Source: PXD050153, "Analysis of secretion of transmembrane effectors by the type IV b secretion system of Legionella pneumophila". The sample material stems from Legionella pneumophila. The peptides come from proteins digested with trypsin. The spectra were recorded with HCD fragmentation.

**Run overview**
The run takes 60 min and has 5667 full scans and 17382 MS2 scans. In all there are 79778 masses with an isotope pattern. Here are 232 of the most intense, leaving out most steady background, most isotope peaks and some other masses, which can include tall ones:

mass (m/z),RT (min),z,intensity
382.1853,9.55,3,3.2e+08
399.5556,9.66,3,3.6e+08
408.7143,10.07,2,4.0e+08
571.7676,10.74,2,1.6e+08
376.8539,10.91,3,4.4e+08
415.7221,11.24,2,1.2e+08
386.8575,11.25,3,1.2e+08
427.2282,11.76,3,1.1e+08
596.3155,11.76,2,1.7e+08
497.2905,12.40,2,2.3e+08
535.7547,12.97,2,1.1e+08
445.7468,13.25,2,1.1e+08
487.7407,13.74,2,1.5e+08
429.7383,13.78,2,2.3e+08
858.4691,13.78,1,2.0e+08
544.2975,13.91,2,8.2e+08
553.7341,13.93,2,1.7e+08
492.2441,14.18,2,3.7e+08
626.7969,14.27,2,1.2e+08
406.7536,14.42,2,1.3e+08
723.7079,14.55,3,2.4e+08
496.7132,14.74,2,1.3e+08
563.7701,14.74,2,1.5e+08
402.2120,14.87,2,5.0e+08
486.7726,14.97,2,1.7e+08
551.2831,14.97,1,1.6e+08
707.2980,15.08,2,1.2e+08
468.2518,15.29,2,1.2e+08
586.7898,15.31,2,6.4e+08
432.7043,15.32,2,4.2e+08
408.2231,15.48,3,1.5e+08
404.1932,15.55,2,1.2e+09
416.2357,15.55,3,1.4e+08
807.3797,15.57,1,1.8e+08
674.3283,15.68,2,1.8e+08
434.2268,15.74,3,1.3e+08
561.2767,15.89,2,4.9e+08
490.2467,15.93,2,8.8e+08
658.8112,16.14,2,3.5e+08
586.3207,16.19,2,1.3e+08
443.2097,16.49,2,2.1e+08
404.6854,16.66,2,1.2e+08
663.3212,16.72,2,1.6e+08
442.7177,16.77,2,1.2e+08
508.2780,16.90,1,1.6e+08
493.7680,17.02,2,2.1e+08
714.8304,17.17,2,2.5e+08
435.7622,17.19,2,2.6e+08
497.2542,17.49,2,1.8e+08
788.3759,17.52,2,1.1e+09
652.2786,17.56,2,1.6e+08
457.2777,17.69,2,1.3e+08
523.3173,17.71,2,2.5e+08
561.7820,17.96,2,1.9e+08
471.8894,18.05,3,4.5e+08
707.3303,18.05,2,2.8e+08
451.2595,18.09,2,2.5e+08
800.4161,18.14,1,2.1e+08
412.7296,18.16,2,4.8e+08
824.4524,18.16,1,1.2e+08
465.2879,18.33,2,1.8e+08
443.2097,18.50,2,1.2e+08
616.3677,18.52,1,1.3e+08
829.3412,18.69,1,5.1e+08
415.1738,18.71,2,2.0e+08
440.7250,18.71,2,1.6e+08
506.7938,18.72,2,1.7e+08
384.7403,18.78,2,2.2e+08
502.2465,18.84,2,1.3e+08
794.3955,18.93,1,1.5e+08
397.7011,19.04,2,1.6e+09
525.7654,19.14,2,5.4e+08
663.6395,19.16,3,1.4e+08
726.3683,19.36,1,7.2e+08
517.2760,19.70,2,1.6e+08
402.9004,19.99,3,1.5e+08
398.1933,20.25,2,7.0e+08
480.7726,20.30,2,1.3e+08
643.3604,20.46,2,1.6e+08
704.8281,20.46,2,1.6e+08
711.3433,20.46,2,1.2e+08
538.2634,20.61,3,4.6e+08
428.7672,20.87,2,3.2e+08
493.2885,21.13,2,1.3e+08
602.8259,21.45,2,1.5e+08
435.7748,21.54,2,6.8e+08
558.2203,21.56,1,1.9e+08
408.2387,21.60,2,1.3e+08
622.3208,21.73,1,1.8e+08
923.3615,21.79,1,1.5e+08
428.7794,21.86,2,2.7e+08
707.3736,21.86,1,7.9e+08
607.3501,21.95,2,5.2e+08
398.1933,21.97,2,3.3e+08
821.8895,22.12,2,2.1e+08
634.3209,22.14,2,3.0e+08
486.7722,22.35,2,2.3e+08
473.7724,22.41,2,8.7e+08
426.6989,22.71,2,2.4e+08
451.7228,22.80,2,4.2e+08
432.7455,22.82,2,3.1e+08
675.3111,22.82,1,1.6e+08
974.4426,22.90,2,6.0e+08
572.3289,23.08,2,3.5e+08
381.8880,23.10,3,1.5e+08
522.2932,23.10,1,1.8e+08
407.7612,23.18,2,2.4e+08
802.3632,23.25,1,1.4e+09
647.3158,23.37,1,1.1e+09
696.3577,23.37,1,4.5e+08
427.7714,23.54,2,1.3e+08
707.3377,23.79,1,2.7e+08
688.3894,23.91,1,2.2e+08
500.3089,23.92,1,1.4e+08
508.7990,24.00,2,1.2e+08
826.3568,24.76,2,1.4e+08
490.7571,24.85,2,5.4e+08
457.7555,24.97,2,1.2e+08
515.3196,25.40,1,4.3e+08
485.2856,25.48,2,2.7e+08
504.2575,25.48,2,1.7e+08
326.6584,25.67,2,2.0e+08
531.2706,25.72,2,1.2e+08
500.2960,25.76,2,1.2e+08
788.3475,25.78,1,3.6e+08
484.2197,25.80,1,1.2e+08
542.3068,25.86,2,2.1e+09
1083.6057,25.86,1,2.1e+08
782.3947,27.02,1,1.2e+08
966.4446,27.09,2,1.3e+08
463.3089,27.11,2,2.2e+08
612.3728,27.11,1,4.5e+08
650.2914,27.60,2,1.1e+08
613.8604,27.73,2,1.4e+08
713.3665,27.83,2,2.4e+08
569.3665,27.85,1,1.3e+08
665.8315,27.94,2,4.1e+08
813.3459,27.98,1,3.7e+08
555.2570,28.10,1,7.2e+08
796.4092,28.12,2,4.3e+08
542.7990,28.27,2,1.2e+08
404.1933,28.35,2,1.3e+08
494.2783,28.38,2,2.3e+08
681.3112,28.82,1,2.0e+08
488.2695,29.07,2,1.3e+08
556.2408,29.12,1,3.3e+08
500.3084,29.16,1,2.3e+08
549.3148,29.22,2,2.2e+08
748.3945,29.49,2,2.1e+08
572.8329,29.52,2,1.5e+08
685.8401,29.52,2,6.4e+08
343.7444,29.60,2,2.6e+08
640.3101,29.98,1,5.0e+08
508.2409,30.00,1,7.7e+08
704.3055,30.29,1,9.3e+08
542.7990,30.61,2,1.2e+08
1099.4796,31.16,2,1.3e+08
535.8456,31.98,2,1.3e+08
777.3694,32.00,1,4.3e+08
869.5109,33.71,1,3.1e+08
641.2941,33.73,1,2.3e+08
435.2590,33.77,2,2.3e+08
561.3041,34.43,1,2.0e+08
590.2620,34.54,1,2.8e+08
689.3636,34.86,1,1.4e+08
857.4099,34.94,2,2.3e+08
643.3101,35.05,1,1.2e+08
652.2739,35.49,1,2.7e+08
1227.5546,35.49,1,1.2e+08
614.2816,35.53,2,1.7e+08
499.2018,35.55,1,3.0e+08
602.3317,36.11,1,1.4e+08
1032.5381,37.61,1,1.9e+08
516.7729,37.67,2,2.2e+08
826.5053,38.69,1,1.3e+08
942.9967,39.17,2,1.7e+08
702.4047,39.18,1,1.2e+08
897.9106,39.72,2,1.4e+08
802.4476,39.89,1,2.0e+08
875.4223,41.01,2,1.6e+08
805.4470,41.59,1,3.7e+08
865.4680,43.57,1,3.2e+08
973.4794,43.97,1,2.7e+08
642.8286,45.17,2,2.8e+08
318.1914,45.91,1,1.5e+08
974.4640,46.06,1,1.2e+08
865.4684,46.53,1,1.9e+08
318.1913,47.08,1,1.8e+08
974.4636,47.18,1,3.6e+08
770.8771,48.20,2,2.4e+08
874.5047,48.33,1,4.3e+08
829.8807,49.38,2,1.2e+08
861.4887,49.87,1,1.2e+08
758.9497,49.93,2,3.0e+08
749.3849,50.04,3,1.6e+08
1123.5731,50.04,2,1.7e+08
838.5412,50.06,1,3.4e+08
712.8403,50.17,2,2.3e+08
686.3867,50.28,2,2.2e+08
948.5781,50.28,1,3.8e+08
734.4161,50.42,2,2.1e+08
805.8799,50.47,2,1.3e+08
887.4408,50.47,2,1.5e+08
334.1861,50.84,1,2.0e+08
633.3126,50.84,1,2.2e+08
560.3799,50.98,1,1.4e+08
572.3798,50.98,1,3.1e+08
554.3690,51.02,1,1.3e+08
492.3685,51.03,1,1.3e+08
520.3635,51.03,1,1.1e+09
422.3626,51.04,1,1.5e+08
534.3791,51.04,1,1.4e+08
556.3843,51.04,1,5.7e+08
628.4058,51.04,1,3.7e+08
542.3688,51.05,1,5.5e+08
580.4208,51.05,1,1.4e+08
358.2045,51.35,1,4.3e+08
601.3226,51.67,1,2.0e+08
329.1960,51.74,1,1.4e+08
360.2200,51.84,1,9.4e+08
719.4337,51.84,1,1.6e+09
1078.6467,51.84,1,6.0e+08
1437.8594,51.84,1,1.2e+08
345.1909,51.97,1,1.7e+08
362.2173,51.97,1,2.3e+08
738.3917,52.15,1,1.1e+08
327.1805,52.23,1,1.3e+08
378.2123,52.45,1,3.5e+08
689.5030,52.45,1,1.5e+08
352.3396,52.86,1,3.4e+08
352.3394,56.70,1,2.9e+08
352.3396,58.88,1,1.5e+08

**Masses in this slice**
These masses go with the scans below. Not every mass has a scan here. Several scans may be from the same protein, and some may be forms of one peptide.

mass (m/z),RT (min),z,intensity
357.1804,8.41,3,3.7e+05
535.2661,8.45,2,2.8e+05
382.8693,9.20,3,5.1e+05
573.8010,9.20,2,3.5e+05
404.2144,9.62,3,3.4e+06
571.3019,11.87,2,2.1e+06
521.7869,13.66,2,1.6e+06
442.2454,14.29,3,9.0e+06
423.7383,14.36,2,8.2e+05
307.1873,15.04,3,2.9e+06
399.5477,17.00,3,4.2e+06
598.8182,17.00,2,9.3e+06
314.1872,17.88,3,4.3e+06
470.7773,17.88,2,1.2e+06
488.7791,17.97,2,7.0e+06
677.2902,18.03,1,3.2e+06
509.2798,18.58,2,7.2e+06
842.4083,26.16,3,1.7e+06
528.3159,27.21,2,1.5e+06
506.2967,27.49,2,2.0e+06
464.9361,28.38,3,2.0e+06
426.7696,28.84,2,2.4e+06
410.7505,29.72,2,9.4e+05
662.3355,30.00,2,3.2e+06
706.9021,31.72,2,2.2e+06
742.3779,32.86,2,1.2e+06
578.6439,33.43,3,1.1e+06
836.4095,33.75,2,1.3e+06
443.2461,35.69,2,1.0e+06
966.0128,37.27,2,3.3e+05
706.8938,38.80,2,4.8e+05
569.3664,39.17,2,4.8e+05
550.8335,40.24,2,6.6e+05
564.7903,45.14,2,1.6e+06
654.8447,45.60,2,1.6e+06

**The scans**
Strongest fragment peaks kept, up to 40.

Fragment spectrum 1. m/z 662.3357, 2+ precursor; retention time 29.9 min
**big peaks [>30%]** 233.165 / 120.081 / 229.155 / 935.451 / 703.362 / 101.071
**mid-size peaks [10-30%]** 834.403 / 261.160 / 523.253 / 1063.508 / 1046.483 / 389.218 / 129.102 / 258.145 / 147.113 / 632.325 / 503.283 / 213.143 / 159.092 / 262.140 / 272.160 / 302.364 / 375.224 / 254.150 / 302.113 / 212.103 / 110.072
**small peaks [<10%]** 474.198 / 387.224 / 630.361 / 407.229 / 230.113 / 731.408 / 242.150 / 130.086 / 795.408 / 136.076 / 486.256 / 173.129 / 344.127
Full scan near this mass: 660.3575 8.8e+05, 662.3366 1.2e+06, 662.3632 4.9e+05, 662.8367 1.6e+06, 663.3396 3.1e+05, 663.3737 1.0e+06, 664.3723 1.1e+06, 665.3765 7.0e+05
Sequence: FLQTMAEQLDK
ID confidence: very high
Alternative assignments: nothing close
Protein: Lpg0634 family Dot/Icm T4SS effector (O6C86_12840, A0AAP8XS98)
Annotation:
y1+	147.113
y2+	262.140
y3+	375.224
y4+	503.283
y5+	632.325
y6+	703.362
y7+	834.403
y8+	935.451
y9+	1063.508
b2+	261.160
b3+	389.218
y1-H2O+	129.102
y1-NH3+	130.086
y4-NH3+	486.256
y9-NH3+	1046.483
y9-H2O++	523.253
a2+	233.165
QT-H2O internal	212.103
QT internal	230.113
LQ internal	242.150
imm(Q)	101.071
imm(F)	120.081

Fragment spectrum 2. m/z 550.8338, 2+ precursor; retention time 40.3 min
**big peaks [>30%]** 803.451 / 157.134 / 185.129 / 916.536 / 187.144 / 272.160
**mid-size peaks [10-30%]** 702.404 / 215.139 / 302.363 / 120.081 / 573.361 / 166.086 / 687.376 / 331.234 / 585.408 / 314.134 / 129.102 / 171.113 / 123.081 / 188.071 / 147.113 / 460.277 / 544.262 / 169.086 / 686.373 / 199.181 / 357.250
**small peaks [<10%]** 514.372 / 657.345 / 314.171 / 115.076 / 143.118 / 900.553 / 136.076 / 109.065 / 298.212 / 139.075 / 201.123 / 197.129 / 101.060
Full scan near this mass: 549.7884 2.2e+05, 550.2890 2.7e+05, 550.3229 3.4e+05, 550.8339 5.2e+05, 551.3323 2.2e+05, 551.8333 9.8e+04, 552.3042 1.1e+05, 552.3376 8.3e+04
Sequence: ALITELEALK
ID confidence: very high
Alternative assignments: nothing close
Protein: Pitrilysin family protein (O6C86_00385, A0AAP3HBE7)
Annotation:
y1+	147.113
y3+	331.234
y4+	460.277
y5+	573.361
y6+	702.404
y7+	803.451
y8+	916.536
b2+	185.129
b3+	298.212
y1-H2O+	129.102
a2+	157.134
IT-CO internal	187.144
IT-H2O internal	197.129
IT internal	215.139
LEA internal	314.171

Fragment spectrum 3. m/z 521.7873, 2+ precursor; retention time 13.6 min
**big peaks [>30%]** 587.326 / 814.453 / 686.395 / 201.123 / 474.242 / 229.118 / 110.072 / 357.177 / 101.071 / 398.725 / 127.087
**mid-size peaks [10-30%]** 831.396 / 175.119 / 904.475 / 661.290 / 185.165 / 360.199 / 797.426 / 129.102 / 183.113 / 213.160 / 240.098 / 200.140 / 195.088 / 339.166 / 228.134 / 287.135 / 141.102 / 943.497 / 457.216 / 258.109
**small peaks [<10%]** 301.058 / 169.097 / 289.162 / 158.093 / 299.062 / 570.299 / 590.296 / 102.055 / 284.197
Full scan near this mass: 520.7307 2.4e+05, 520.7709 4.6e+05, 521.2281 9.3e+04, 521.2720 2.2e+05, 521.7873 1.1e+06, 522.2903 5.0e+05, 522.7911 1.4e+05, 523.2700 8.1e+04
Sequence: VEQVLNANR
ID confidence: very high
Alternative assignments: nothing close
Protein: Lpg1453 family Dot/Icm T4SS effector (JBJ86_01395, A0AAN5PF09)
Annotation:
y1+	175.119
y2+	289.162
y3+	360.199
y4+	474.242
y5+	587.326
y6+	686.395
y7+	814.453
y8+	943.497
b2+	229.118
b3+	357.177
y1-NH3+	158.093
y4-NH3+	457.216
y5-NH3+	570.299
y7-NH3+	797.426
b3-H2O+	339.166
a2+	201.123
VL-CO internal	185.165
QV-CO internal	200.140
VL internal	213.160
QV internal	228.134
EQ-H2O internal	240.098
EQ internal	258.109
imm(Q)	101.071
imm(E)	102.055

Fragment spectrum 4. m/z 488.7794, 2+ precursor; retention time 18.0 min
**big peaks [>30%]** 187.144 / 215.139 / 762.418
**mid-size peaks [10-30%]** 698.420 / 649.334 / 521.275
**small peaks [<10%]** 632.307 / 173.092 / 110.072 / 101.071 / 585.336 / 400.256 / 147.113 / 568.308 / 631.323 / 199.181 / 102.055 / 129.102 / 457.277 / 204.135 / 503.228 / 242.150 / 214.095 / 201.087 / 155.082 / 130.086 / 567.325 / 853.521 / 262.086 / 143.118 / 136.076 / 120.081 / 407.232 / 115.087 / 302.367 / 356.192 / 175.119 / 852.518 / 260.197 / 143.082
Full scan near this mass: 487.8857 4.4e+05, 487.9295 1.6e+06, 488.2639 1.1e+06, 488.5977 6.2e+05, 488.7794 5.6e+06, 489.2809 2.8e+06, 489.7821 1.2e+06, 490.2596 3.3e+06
Sequence: TLIQNM[+15.9949]IK
ID confidence: very high
Alternative assignments: nothing close
Protein: Lpg0634 family Dot/Icm T4SS effector (O6C86_12840, A0AAP8XS98)
Annotation:
y1+	147.113
y2+	260.197
y3+	407.232
y4+	521.275
y5+	649.334
y6+	762.418
b2+	215.139
y1-H2O+	129.102
y1-NH3+	130.086
y4-CH4SO+	457.277
y5-CH4SO+	585.336
y5-NH3+	632.307
y6-CH4SO+	698.420
a2+	187.144
IQ internal	242.150
NM[+15.9949] internal	262.086
IQN internal	356.192
IQNM[+15.9949] internal	503.228
imm(Q)	101.071

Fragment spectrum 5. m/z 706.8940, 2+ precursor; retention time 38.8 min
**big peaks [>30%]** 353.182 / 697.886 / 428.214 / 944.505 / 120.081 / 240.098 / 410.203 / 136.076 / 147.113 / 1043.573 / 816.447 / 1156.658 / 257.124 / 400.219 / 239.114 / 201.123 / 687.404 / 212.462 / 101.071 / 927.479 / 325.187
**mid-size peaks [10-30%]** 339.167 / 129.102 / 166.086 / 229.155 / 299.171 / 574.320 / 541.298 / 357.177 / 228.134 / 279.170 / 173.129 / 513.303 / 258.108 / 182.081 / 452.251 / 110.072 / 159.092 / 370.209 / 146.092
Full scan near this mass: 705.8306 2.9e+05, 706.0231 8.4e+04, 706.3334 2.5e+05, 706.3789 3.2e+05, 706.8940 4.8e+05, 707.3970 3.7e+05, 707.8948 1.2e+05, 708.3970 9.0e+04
Sequence: QQLVQEIEQAVK
ID confidence: very high
Alternative assignments: nothing close
Protein: Cobalt/zinc/cadmium efflux RND transporter, permease protein HelA (lpg1008, Q5ZWS7)
Annotation:
y1+	147.113
y5+	574.320
y6+	687.404
y7+	816.447
y8+	944.505
y9+	1043.573
y10+	1156.658
b2+	257.124
b3+	370.209
y1-H2O+	129.102
y2-NH3+	229.155
y8-NH3+	927.479
b2-H2O+	239.114
b2-NH3+	240.098
b3-NH3+	353.182
b4-NH3+	452.251
a1+	101.071
prec-H2O++	697.886
VQ internal	228.134
QE internal	258.108
QAV internal	299.171
VQE-H2O internal	339.167
VQE internal	357.177
EQAV internal	428.214

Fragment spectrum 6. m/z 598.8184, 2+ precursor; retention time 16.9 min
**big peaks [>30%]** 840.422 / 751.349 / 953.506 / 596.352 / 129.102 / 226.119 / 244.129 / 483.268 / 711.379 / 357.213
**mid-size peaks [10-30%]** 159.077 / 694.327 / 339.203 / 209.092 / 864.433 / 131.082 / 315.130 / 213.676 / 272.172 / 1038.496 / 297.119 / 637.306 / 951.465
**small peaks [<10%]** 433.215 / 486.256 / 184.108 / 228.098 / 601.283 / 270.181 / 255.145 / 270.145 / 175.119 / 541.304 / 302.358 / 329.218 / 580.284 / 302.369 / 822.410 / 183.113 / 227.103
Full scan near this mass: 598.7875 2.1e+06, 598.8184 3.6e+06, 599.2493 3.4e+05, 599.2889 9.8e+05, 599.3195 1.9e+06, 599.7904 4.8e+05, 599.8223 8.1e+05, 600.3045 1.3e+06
Sequence: DKIEDLPNPR
ID confidence: very high
Alternative assignments: nothing close
Protein: Lpg0634 family Dot/Icm T4SS effector (O6C86_12840, A0AAP8XS98)
Annotation:
y1+	175.119
y2+	272.172
y4+	483.268
y5+	596.352
y6+	711.379
y7+	840.422
y8+	953.506
y9++	541.304
b2+	244.129
b3+	357.213
b4+	486.256
b5+	601.283
y2-NH3+	255.145
y7-H2O+	822.410
b2-H2O+	226.119
b2-NH3+	227.103
b3-H2O+	339.203
a3+	329.218

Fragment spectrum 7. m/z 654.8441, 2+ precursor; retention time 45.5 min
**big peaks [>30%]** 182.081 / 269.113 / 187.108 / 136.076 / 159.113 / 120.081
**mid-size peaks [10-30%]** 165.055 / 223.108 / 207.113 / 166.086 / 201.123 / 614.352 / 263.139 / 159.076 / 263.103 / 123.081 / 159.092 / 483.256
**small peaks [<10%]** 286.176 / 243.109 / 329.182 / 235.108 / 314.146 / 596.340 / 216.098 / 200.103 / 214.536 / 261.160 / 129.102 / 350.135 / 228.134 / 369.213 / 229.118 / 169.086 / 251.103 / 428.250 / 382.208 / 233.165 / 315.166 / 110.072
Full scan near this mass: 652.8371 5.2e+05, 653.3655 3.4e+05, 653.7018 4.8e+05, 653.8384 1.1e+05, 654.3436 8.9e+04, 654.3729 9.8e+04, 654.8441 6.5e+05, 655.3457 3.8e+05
Sequence: SVVTNILNGAASY
ID confidence: high
Alternative assignments: nothing close
Protein: Ribosome-binding factor A (rbfA, Q5ZRV5)
Annotation:
y1+	182.081
y2+	269.113
b2+	187.108
b3+	286.176
b6+	614.352
y2-H2O+	251.103
b4-H2O+	369.213
b5-H2O+	483.256
b6-H2O+	596.340
a2+	159.113
AS internal	159.076
GAA internal	200.103
VT internal	201.123
TN internal	216.098
NI internal	228.134
NGA internal	243.109
NGAA internal	314.146
VTN internal	315.166
TNI internal	329.182
VTNI internal	428.250
imm(Y)	136.076

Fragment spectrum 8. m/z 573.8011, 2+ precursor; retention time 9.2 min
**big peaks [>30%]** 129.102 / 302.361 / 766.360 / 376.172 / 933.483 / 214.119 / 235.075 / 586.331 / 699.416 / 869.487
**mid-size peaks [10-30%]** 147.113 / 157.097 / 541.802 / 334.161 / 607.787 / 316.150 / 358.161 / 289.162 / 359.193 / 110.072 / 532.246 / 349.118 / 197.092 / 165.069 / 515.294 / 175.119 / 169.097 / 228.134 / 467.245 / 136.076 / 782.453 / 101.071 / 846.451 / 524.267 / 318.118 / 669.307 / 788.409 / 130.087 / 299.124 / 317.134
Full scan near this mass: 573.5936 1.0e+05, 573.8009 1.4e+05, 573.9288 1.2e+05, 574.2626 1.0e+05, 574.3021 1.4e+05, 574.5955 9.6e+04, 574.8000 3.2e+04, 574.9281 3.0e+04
Sequence: VNSM[+15.9949]LARPDK
ID confidence: very high
Alternative assignments: nothing close
Protein: HlyC/CorC family transporter (I8Y58_002123, A0AAN5R5M7)
Annotation:
y1+	147.113
y3+	359.193
y4+	515.294
y5+	586.331
y6+	699.416
y7+	846.451
y8+	933.483
y8++	467.245
y9++	524.267
b2+	214.119
b7+	788.409
y1-H2O+	129.102
y1-NH3+	130.087
y7-CH4SO+	782.453
y8-CH4SO+	869.487
b2-NH3+	197.092
prec-CH4SO++	541.802
NSM[+15.9949] internal	349.118

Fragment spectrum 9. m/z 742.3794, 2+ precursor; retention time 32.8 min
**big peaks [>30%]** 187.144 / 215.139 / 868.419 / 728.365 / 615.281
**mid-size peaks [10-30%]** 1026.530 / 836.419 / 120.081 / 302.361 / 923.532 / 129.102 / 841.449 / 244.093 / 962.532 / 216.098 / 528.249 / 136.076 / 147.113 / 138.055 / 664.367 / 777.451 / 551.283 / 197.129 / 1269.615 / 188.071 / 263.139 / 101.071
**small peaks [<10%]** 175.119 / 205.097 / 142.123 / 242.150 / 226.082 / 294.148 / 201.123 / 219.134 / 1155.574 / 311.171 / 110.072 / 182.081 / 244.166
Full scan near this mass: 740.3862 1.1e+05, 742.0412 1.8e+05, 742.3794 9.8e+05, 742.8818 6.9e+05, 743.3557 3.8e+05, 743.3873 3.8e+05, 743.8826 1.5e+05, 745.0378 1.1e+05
Sequence: LTNEGQILSSFM[+15.9949]K
ID confidence: very high
Alternative assignments: nothing close
Protein: Lysosomal dipeptide transporter MFSD1 (JBJ86_12500, A0AAN5PJI5)
Annotation:
y1+	147.113
y2+	294.148
y4+	528.249
y5+	615.281
y6+	728.365
y7+	841.449
y9+	1026.530
y10+	1155.574
y11+	1269.615
b2+	215.139
y1-H2O+	129.102
y5-CH4SO+	551.283
y6-CH4SO+	664.367
y7-CH4SO+	777.451
y9-CH4SO+	962.532
b2-H2O+	197.129
b3-H2O+	311.171
a2+	187.144
LS internal	201.123
TN internal	216.098
NE-H2O internal	226.082
QI internal	242.150
NE internal	244.093
imm(Q)	101.071
imm(F)	120.081

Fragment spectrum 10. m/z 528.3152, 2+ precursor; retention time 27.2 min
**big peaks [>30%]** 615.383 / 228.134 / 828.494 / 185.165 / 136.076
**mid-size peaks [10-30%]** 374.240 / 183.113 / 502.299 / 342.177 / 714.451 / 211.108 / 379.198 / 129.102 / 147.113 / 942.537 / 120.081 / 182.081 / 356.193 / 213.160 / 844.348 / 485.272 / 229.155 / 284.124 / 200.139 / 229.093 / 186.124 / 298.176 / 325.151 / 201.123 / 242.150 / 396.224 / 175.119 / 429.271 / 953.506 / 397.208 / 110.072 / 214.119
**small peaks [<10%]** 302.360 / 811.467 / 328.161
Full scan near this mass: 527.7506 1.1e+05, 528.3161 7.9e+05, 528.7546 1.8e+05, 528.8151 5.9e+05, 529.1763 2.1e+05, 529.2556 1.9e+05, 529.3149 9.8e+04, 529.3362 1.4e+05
Sequence: LNNVLQNLK
ID confidence: very high
Alternative assignments: nothing close
Protein: DUF4349 domain-containing protein (I8Y58_002712, A0AAN5R698)
Annotation:
y1+	147.113
y3+	374.240
y4+	502.299
y5+	615.383
y6+	714.451
y7+	828.494
y8+	942.537
b2+	228.134
b3+	342.177
y1-H2O+	129.102
y4-NH3+	485.272
y7-NH3+	811.467
b2-NH3+	211.108
b3-NH3+	325.151
a2+	200.139
VL-CO internal	185.165
NV-CO internal	186.124
VL internal	213.160
NV internal	214.119
NN internal	229.093
LQ internal	242.150
NNV internal	328.161
LQN internal	356.193

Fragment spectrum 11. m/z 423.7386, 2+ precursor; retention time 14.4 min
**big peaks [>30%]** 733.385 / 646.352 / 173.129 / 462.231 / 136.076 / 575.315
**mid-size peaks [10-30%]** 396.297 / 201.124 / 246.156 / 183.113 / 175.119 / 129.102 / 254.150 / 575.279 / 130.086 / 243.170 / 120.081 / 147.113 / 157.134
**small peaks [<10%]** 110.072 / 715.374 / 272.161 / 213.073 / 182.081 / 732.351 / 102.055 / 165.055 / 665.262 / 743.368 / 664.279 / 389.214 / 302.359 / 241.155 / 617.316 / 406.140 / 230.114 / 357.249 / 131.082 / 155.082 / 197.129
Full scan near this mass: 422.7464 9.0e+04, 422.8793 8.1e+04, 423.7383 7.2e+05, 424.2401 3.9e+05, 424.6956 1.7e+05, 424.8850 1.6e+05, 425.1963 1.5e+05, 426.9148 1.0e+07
Sequence: ISALSQ[+0.9840]AR
ID confidence: very high
Alternative assignments: nothing close
Protein: Lpg0634 family Dot/Icm T4SS effector (O6C86_12840, A0AAP8XS98)
Annotation:
y1+	175.119
y2+	246.156
y4+	462.231
y5+	575.315
y6+	646.352
y7+	733.385
b2+	201.124
b3+	272.161
y7-H2O+	715.374
b2-H2O+	183.113
b3-H2O+	254.150
a2+	173.129

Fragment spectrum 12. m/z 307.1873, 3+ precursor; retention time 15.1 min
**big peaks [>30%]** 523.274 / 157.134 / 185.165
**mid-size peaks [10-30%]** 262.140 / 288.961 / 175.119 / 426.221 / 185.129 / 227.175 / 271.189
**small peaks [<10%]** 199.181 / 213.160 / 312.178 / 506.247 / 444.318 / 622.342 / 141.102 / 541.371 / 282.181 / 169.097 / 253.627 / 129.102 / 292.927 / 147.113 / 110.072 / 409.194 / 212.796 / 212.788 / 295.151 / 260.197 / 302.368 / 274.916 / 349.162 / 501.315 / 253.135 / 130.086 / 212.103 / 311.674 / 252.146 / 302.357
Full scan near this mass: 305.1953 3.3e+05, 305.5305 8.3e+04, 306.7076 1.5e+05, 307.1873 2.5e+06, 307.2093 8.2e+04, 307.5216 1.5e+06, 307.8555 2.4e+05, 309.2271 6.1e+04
Sequence: no peptide assigned

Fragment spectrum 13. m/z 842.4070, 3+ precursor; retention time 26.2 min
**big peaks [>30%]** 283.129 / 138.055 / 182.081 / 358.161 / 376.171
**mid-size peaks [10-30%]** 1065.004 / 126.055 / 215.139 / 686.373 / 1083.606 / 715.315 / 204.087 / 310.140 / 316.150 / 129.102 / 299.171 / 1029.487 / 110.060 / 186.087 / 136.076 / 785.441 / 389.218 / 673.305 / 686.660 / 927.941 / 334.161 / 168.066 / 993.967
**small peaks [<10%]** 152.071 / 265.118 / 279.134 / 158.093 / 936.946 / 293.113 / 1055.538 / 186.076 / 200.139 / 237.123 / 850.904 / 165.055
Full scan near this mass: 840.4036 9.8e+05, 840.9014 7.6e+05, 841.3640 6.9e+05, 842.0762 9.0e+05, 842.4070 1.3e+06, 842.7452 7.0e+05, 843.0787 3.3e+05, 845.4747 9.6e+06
Sequence: not identified

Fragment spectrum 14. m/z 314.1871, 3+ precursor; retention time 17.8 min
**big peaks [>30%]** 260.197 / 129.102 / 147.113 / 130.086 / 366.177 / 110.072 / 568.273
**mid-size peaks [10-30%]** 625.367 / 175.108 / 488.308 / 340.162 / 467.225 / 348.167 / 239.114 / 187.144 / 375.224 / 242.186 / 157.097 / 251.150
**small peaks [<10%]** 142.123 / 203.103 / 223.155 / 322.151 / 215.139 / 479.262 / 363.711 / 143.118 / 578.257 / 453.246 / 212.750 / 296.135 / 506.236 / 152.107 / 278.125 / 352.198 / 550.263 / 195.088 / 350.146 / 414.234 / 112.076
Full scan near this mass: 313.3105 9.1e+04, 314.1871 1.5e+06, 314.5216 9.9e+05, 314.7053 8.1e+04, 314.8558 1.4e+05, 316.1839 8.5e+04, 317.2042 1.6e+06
Sequence: LTTHIDLK
ID confidence: very high
Alternative assignments: nothing close
Protein: Methyltransferase type 11 domain-containing protein (Q6BE92)
Annotation:
y1+	147.113
y2+	260.197
y3+	375.224
y4+	488.308
y5+	625.367
y6++	363.711
y7++	414.234
b2+	215.139
b4+	453.246
y1-H2O+	129.102
y1-NH3+	130.086
y2-H2O+	242.186
a2+	187.144
TT-CO internal	175.108
TT internal	203.103
HI-CO internal	223.155
TH internal	239.114
HI internal	251.150
TTH-H2O internal	322.151
TTH internal	340.162
THI internal	352.198
HID internal	366.177
THID internal	467.225
HIDL internal	479.262
imm(H)	110.072

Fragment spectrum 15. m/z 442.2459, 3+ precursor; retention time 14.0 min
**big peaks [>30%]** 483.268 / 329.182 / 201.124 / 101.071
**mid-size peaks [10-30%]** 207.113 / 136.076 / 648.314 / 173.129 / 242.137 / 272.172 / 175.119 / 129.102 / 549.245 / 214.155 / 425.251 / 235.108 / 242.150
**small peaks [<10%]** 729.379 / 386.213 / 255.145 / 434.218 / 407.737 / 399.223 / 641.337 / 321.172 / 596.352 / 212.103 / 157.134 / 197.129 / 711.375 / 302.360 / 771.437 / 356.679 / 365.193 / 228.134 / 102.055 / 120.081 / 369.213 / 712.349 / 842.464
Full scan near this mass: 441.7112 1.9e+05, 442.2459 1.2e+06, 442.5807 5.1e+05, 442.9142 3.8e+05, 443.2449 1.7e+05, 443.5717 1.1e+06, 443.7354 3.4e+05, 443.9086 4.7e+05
Against scan 6, the neutral mass is about 128.09 Da heavier. Shared peaks include scan 6's y1+, y2+, y4+, y5+ and y6+. Moved by the same mass: scan 6's b5+ to 729.379 (b6+ here).
Sequence: KDKIEDLPNPR
ID confidence: very high
Alternative assignments: nothing close
Protein: Lpg0634 family Dot/Icm T4SS effector (O6C86_12840, A0AAP8XS98)
Annotation:
y1+	175.119
y2+	272.172
y3+	386.213
y4+	483.268
y4++	242.137
y5+	596.352
y6+	711.375
b6+	729.379
b6++	365.193
b7+	842.464
y2-NH3+	255.145
b6-NH3+	712.349
b6-NH3++	356.679
imm(E)	102.055

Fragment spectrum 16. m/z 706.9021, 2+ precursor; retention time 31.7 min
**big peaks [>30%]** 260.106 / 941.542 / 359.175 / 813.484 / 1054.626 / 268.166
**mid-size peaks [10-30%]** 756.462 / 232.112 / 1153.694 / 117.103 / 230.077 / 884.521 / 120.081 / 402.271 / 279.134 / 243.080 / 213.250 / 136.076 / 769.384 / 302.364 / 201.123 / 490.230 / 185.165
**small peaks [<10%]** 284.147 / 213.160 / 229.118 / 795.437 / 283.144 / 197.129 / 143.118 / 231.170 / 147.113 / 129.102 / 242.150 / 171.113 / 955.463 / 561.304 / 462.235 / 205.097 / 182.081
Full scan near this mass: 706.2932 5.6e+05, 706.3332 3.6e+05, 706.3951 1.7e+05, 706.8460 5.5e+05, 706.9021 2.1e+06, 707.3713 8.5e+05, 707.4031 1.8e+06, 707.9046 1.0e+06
Sequence: VC[+57.0215]VIGAGPSGIAAIK
ID confidence: very high
Alternative assignments: nothing close
Protein: Monooxygenase (C3928_04825, A0A2S6F1P4)
Annotation:
y1+	147.113
y4+	402.271
y8+	756.462
y9+	813.484
y10+	884.521
y11+	941.542
y12+	1054.626
y13+	1153.694
b2+	260.106
b3+	359.175
y1-H2O+	129.102
a2+	232.112
IG-CO internal	143.118
IG internal	171.113
VI-CO internal	185.165
VI internal	213.160
IGA internal	242.150

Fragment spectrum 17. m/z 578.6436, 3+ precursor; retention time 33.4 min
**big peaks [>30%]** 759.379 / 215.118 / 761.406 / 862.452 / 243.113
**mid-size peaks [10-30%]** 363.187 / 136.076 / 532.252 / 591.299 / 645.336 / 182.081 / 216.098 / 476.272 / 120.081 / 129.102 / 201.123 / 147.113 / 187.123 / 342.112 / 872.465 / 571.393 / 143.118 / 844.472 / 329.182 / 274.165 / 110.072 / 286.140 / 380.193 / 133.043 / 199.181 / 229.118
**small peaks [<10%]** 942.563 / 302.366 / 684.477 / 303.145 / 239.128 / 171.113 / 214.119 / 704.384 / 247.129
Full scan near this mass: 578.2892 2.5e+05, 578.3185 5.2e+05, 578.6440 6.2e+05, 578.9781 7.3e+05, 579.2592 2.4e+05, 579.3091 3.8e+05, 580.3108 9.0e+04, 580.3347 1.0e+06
Sequence: YRPDLNITGIDISEK
ID confidence: very high
Alternative assignments: nothing close
Protein: Methyltransferase type 11 domain-containing protein (Q6BE92)
Annotation:
y1+	147.113
y3+	363.187
y4+	476.272
y5+	591.299
y6+	704.384
y7+	761.406
y8+	862.452
b4+	532.252
b5+	645.336
b6+	759.379
b6++	380.193
b7+	872.465
y1-H2O+	129.102
b2-NH3+	303.145
a7+	844.472
GI-CO internal	143.118
GI internal	171.113
IS internal	201.123
DL internal	229.118
GID internal	286.140
NIT internal	329.182
imm(Y)	136.076

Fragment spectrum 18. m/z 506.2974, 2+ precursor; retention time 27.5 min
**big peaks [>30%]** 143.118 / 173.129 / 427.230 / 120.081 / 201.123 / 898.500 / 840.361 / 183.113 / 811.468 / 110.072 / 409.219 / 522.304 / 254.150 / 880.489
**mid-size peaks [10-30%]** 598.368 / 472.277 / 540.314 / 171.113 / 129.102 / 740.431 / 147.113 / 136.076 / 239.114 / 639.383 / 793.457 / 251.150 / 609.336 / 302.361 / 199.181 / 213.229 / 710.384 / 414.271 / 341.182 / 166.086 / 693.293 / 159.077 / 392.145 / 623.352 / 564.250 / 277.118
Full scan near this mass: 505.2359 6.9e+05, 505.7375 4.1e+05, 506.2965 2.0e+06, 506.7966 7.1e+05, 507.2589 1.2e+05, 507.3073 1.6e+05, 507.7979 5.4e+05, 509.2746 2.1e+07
Sequence: ISATVIHTGL
ID confidence: very high
Alternative assignments: nothing close
Protein: Lpg0634 family Dot/Icm T4SS effector (O6C86_12840, A0AAP8XS98)
Annotation:
y4+	427.230
y5+	540.314
y6+	639.383
y7+	740.431
y8+	811.468
y9+	898.500
b2+	201.123
b5+	472.277
b9+	880.489
y2-H2O+	171.113
y4-H2O+	409.219
y5-H2O+	522.304
y8-H2O+	793.457
b2-H2O+	183.113
b3-H2O+	254.150
a2+	173.129
SA internal	159.077
HT internal	239.114
IH internal	251.150
imm(H)	110.072

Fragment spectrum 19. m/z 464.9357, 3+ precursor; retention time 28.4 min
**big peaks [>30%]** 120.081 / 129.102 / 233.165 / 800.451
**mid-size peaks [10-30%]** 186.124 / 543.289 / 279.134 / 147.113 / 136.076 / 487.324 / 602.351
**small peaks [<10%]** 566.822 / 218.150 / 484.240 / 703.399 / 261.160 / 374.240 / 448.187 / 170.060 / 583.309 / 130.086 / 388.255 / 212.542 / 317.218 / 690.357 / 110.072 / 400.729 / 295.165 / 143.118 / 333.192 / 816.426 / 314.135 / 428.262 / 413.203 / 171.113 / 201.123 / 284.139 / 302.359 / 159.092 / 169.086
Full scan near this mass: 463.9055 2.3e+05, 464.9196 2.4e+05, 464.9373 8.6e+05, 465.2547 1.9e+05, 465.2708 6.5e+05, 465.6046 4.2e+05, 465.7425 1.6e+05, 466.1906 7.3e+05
Sequence: FIFGKPTDVAVAK
ID confidence: very high
Alternative assignments: nothing close
Protein: Monooxygenase (C3928_04825, A0A2S6F1P4)
Annotation:
y1+	147.113
y2+	218.150
y3+	317.218
y4+	388.255
y5+	487.324
y6+	602.351
y7+	703.399
y8+	800.451
y8++	400.729
y11++	566.822
b2+	261.160
y1-H2O+	129.102
y1-NH3+	130.086
y2-NH3+	201.123
a2+	233.165
VA-CO internal	143.118
VA internal	171.113
GK internal	186.124
PTD internal	314.135
FGK internal	333.192
PTDV internal	413.203
PTDVA internal	484.240
PTDVAV internal	583.309
imm(F)	120.081

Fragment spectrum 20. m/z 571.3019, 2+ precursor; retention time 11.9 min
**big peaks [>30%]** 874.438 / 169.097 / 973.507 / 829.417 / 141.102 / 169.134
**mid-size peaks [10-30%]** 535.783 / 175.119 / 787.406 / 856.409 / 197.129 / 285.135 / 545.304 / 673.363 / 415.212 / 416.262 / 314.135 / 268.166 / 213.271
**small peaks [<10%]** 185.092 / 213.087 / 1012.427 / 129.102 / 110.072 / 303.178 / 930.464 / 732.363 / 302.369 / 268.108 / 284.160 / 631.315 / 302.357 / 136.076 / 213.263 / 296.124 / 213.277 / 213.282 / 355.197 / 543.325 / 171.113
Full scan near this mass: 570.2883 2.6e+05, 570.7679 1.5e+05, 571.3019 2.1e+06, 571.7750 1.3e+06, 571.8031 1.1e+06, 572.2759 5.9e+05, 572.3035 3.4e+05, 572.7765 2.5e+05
Sequence: APVSNQELQR
ID confidence: very high
Alternative assignments: nothing close
Protein: Pitrilysin family protein (O6C86_00385, A0AAP3HBE7)
Annotation:
y1+	175.119
y2+	303.178
y3+	416.262
y4+	545.304
y5+	673.363
y6+	787.406
y7+	874.438
y8+	973.507
y9++	535.783
b2+	169.097
b3+	268.166
b4+	355.197
a2+	141.102
PV-CO internal	169.134
PV internal	197.129
PVS internal	284.160

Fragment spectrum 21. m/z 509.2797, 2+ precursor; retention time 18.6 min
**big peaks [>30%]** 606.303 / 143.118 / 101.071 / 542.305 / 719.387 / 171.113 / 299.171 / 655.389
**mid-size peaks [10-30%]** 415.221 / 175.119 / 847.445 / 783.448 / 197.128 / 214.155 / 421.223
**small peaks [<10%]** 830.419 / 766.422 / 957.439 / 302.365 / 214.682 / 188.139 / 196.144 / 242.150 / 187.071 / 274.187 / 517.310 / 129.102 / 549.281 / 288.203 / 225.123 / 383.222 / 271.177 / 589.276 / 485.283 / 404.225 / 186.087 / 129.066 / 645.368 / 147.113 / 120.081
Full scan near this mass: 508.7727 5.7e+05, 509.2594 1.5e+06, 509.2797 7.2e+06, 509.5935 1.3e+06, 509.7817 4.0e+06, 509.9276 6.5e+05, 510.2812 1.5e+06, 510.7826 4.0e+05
Sequence: GLQIGQM[+15.9949]VR
ID confidence: very high
Alternative assignments: nothing close
Protein: Phospho-N-acetylmuramoyl-pentapeptide-transferase (mraY, Q5ZSA2)
Annotation:
y1+	175.119
y2+	274.187
y3+	421.223
y4+	549.281
y5+	606.303
y6+	719.387
y7+	847.445
b2+	171.113
b3+	299.171
y4-CH4SO+	485.283
y5-CH4SO+	542.305
y5-NH3+	589.276
y6-CH4SO+	655.389
y7-CH4SO+	783.448
y7-NH3+	830.419
a2+	143.118
a3+	271.177
GQ internal	186.087
LQ-CO internal	214.155
LQ internal	242.150
imm(Q)	101.071

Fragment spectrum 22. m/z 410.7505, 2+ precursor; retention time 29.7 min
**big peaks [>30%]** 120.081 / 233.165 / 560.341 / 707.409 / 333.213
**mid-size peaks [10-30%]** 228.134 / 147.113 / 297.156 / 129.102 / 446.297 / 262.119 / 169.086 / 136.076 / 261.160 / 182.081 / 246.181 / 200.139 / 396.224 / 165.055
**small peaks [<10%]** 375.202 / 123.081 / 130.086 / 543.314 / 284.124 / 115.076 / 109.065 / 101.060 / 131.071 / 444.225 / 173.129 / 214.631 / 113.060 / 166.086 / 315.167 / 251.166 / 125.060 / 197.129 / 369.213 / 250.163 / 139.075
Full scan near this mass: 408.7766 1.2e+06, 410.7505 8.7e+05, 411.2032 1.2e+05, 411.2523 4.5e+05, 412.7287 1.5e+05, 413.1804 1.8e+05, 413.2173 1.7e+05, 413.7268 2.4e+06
Sequence: LFNISVK
ID confidence: very high
Alternative assignments: nothing close
Protein: HlyC/CorC family transporter (I8Y58_002123, A0AAN5R5M7)
Annotation:
y1+	147.113
y2+	246.181
y3+	333.213
y4+	446.297
y5+	560.341
y6+	707.409
b2+	261.160
b3+	375.202
y1-H2O+	129.102
y1-NH3+	130.086
y5-NH3+	543.314
a2+	233.165
NI-CO internal	200.139
NI internal	228.134
FN internal	262.119
NIS-H2O internal	297.156
NIS internal	315.167
imm(F)	120.081

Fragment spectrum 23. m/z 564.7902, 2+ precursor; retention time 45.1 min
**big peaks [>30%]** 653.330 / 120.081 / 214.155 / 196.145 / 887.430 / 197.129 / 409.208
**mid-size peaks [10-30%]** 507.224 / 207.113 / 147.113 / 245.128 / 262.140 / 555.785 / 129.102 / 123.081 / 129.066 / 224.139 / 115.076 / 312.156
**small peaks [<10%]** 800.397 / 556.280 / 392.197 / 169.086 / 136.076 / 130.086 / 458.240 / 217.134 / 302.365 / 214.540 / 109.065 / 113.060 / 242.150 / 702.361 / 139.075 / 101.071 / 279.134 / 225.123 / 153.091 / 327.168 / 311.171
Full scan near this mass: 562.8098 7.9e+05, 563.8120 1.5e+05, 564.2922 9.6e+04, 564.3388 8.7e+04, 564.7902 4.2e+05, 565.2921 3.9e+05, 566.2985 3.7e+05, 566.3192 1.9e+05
Sequence: QISFPFFDK
ID confidence: very high
Alternative assignments: nothing close
Protein: Monooxygenase (C3928_04825, A0A2S6F1P4)
Annotation:
y1+	147.113
y2+	262.140
y3+	409.208
y4+	556.280
y5+	653.330
y5++	327.168
y6+	800.397
y7+	887.430
b2+	242.150
y1-H2O+	129.102
y1-NH3+	130.086
b2-H2O+	224.139
b2-NH3+	225.123
b3-H2O+	311.171
b3-NH3+	312.156
b4-H2O+	458.240
b6-H2O+	702.361
a1+	101.071
a2+	214.155
prec-H2O++	555.785
FP-CO internal	217.134
FP internal	245.128
FPF internal	392.197
PFFD internal	507.224
imm(F)	120.081

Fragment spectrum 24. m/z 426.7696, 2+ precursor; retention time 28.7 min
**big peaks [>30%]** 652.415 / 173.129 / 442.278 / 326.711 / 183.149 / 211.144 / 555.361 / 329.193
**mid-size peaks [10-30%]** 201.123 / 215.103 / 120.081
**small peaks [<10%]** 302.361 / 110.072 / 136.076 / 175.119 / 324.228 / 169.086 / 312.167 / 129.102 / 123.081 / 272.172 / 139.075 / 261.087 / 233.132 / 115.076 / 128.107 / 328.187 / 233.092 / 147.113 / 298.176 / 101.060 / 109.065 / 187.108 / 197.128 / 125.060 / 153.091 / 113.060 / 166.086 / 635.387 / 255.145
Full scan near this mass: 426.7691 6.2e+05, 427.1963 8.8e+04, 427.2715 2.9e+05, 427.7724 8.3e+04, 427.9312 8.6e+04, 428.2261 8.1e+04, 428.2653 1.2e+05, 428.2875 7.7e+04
Sequence: SLPLIGPR
ID confidence: very high
Alternative assignments: nothing close
Protein: HlyC/CorC family transporter (I8Y58_002123, A0AAN5R5M7)
Annotation:
y1+	175.119
y2+	272.172
y3+	329.193
y4+	442.278
y5+	555.361
y6+	652.415
y6++	326.711
b2+	201.123
b3+	298.176
y2-NH3+	255.145
y3-NH3+	312.167
y6-NH3+	635.387
a2+	173.129
LP-CO internal	183.149
LP internal	211.144
LPL internal	324.228

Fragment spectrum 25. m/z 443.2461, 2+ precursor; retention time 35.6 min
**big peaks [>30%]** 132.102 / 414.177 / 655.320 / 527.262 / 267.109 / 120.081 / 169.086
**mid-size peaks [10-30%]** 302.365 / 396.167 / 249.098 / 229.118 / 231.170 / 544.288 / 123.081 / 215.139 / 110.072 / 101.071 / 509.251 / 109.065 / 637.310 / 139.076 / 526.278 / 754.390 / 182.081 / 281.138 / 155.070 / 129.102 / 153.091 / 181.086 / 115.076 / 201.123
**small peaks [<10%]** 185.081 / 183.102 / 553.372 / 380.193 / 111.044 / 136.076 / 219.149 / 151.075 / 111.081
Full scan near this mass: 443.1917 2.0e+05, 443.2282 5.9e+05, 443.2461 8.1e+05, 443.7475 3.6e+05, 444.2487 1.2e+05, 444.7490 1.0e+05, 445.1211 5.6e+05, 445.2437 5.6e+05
Sequence: EHFLQVL
ID confidence: very high
Alternative assignments: nothing close
Protein: Lpg0634 family Dot/Icm T4SS effector (O6C86_12840, A0AAP8XS98)
Annotation:
y1+	132.102
y2+	231.170
b2+	267.109
b3+	414.177
b4+	527.262
b5+	655.320
b6+	754.390
b2-H2O+	249.098
b3-H2O+	396.167
b4-H2O+	509.251
b5-H2O+	637.310
HFLQ internal	526.278
imm(Q)	101.071
imm(H)	110.072
imm(F)	120.081

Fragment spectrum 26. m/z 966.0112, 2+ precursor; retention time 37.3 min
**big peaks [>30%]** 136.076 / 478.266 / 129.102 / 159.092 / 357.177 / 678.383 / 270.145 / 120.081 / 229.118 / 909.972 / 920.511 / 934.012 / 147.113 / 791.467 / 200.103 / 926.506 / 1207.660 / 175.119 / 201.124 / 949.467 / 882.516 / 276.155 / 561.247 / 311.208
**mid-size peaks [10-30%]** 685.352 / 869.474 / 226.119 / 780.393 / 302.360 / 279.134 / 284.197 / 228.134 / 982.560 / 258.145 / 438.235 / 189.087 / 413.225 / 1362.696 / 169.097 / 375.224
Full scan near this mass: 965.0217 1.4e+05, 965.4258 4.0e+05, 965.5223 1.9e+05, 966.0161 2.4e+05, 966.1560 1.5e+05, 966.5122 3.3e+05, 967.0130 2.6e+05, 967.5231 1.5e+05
Sequence: IPGTSLTQAIAM[+15.9949]QDLVEK
ID confidence: high
Alternative assignments: nothing close
Protein: Cobalt/zinc/cadmium efflux RND transporter, permease protein HelA (lpg1008, Q5ZWS7)
Annotation:
y1+	147.113
y2+	276.155
y3+	375.224
y8+	949.467
y12+	1362.696
b9+	869.474
b10+	982.560
y1-H2O+	129.102
y2-H2O+	258.145
b5-H2O+	438.235
prec-CH4SO++	934.012

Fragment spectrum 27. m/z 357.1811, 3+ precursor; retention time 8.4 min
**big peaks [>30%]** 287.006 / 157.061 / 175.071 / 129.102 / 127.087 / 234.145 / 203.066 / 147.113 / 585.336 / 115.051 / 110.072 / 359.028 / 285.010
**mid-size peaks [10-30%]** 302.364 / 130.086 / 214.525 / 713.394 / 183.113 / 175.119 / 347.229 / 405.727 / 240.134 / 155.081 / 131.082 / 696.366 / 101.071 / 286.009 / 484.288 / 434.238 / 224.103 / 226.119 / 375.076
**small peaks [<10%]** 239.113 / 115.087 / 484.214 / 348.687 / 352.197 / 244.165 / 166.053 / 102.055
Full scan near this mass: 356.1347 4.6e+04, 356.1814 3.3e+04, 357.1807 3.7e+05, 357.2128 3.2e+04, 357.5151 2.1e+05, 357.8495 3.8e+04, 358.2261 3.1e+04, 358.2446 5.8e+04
Sequence: SDGPQTHLSK
ID confidence: very high
Alternative assignments: nothing close
Protein: Phospho-N-acetylmuramoyl-pentapeptide-transferase (mraY, Q5ZSA2)
Annotation:
y1+	147.113
y2+	234.145
y3+	347.229
y4+	484.288
y5+	585.336
y6+	713.394
y7++	405.727
y8++	434.238
b2+	203.066
y1-H2O+	129.102
y1-NH3+	130.086
y6-NH3+	696.366
y6-NH3++	348.687
a2+	175.071
THL internal	352.197
imm(Q)	101.071
imm(H)	110.072

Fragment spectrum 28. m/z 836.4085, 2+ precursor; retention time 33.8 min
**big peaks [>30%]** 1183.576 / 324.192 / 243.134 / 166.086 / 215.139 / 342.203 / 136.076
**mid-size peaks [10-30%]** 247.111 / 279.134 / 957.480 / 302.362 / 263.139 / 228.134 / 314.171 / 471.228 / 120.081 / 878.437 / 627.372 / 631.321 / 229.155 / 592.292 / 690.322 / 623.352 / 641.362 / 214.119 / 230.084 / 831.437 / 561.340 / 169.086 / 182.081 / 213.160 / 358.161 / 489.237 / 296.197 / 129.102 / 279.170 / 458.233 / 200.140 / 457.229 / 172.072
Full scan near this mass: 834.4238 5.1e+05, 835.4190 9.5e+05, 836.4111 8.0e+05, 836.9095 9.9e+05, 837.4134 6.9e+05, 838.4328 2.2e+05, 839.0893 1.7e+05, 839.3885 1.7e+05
Sequence: EIVM[+15.9949]PEGPLHSIGNY
ID confidence: high
Alternative assignments: nothing close
Protein: Large ribosomal subunit protein bL9 (rplI, Q5ZV51)
Annotation:
y1+	182.081
y6+	690.322
y9+	957.480
y11+	1183.576
y11++	592.292
b2+	243.134
b3+	342.203
b4+	489.237
b3-H2O+	324.192
b4-H2O+	471.228
a2+	215.139
GN internal	172.072
IV internal	213.160
VM[+15.9949] internal	247.111
PEGPLH internal	631.321
imm(Y)	136.076

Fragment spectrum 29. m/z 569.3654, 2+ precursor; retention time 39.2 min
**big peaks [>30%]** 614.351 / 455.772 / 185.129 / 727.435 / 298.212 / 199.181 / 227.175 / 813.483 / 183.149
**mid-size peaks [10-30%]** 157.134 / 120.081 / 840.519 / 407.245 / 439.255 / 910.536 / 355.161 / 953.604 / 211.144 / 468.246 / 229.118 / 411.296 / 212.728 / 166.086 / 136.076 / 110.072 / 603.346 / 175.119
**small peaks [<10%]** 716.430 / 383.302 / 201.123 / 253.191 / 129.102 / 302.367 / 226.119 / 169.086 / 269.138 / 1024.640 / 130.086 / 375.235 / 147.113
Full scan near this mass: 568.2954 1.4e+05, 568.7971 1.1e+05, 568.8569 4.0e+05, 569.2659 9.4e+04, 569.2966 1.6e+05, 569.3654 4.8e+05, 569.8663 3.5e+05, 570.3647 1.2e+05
Sequence: LALIIPQEIK
ID confidence: very high
Alternative assignments: nothing close
Protein: Ribosome-binding factor A (rbfA, Q5ZRV5)
Annotation:
y1+	147.113
y5+	614.351
y6+	727.435
y7+	840.519
y8+	953.604
y9+	1024.640
b2+	185.129
b3+	298.212
b4+	411.296
y1-H2O+	129.102
y1-NH3+	130.086
a2+	157.134
a4+	383.302
IP-CO internal	183.149
LI-CO internal	199.181
IP internal	211.144
PQ internal	226.119
LI internal	227.175
PQE internal	355.161
IPQE internal	468.246

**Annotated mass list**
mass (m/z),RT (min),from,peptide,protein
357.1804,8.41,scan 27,SDGPQTHLSK,mraY
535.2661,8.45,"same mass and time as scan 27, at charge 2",SDGPQTHLSK,mraY
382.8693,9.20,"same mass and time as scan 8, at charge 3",VNSM[+15.9949]LARPDK,HlyC/CorC family transporter (A0AAN5R5M7)
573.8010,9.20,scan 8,VNSM[+15.9949]LARPDK,HlyC/CorC family transporter (A0AAN5R5M7)
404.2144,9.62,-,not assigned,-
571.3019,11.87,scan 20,APVSNQELQR,Pitrilysin family protein (A0AAP3HBE7)
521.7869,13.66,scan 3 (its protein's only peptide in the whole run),VEQVLNANR,Lpg1453 family Dot/Icm T4SS effector (A0AAN5PF09) (rests on one peptide)
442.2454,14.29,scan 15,KDKIEDLPNPR,Lpg0634 family Dot/Icm T4SS effector (A0AAP8XS98)
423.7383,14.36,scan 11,ISALSQ[+0.9840]AR,Lpg0634 family Dot/Icm T4SS effector (A0AAP8XS98)
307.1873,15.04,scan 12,not assigned,-
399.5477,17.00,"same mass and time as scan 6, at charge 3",DKIEDLPNPR,Lpg0634 family Dot/Icm T4SS effector (A0AAP8XS98)
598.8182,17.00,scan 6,DKIEDLPNPR,Lpg0634 family Dot/Icm T4SS effector (A0AAP8XS98)
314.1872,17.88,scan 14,LTTHIDLK,Methyltransferase type 11 domain-containing protein (Q6BE92)
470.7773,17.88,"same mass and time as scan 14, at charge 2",LTTHIDLK,Methyltransferase type 11 domain-containing protein (Q6BE92)
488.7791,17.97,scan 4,TLIQNM[+15.9949]IK,Lpg0634 family Dot/Icm T4SS effector (A0AAP8XS98)
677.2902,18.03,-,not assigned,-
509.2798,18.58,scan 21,GLQIGQM[+15.9949]VR,mraY
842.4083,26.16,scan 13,not assigned,-
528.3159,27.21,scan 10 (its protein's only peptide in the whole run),LNNVLQNLK,DUF4349 domain-containing protein (A0AAN5R698) (rests on one peptide)
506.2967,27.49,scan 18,ISATVIHTGL,Lpg0634 family Dot/Icm T4SS effector (A0AAP8XS98)
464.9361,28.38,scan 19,FIFGKPTDVAVAK,Monooxygenase (A0A2S6F1P4)
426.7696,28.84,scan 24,SLPLIGPR,HlyC/CorC family transporter (A0AAN5R5M7)
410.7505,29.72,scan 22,LFNISVK,HlyC/CorC family transporter (A0AAN5R5M7)
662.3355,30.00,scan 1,FLQTMAEQLDK,Lpg0634 family Dot/Icm T4SS effector (A0AAP8XS98)
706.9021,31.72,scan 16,VC[+57.0215]VIGAGPSGIAAIK,Monooxygenase (A0A2S6F1P4)
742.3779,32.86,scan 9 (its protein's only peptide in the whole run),LTNEGQILSSFM[+15.9949]K,Lysosomal dipeptide transporter MFSD1 (A0AAN5PJI5) (rests on one peptide)
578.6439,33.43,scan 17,YRPDLNITGIDISEK,Methyltransferase type 11 domain-containing protein (Q6BE92)
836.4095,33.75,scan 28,EIVM[+15.9949]PEGPLHSIGNY,rplI
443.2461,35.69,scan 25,EHFLQVL,Lpg0634 family Dot/Icm T4SS effector (A0AAP8XS98)
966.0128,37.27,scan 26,IPGTSLTQAIAM[+15.9949]QDLVEK,"Cobalt/zinc/cadmium efflux RND transporter, permease protein HelA (Q5ZWS7)"
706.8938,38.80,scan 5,QQLVQEIEQAVK,"Cobalt/zinc/cadmium efflux RND transporter, permease protein HelA (Q5ZWS7)"
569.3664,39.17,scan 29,LALIIPQEIK,rbfA
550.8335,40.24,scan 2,ALITELEALK,Pitrilysin family protein (A0AAP3HBE7)
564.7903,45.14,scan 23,QISFPFFDK,Monooxygenase (A0A2S6F1P4)
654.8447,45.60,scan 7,SVVTNILNGAASY,rbfA

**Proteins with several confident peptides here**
- Scans 1, 4, 6, 11, 15, 18 and 25: 7 peptides of Lpg0634 family Dot/Icm T4SS effector (O6C86_12840, A0AAP8XS98). These scans cover residues 32-42, 149-155, 235-242, 248-258, 298-307 and 371-378 of its 449 residues.
- Scans 2 and 20: 2 peptides of Pitrilysin family protein (O6C86_00385, A0AAP3HBE7). These scans cover residues 342-351 and 353-362 of its 441 residues.
- Scans 5 and 26: 2 peptides of Cobalt/zinc/cadmium efflux RND transporter, permease protein HelA (lpg1008, Q5ZWS7). These scans cover residues 577-594 and 644-655 of its 1050 residues.
- Scans 7 and 29: 2 peptides of Ribosome-binding factor A (rbfA, Q5ZRV5). These scans cover residues 19-28 and 62-74 of its 123 residues.
- Scans 8, 22 and 24: 3 peptides of HlyC/CorC family transporter (I8Y58_002123, A0AAN5R5M7). These scans cover residues 51-60, 155-161 and 364-371 of its 421 residues.
- Scans 14 and 17: 2 peptides of Methyltransferase type 11 domain-containing protein (Q6BE92). These scans cover residues 75-89 and 103-110 of its 222 residues.
- Scans 16, 19 and 23: 3 peptides of Monooxygenase (C3928_04825, A0A2S6F1P4). These scans cover residues 16-30, 226-238 and 328-336 of its 447 residues.
- Scans 21 and 27: 2 peptides of Phospho-N-acetylmuramoyl-pentapeptide-transferase (mraY, Q5ZSA2). These scans cover residues 50-68 of its 361 residues.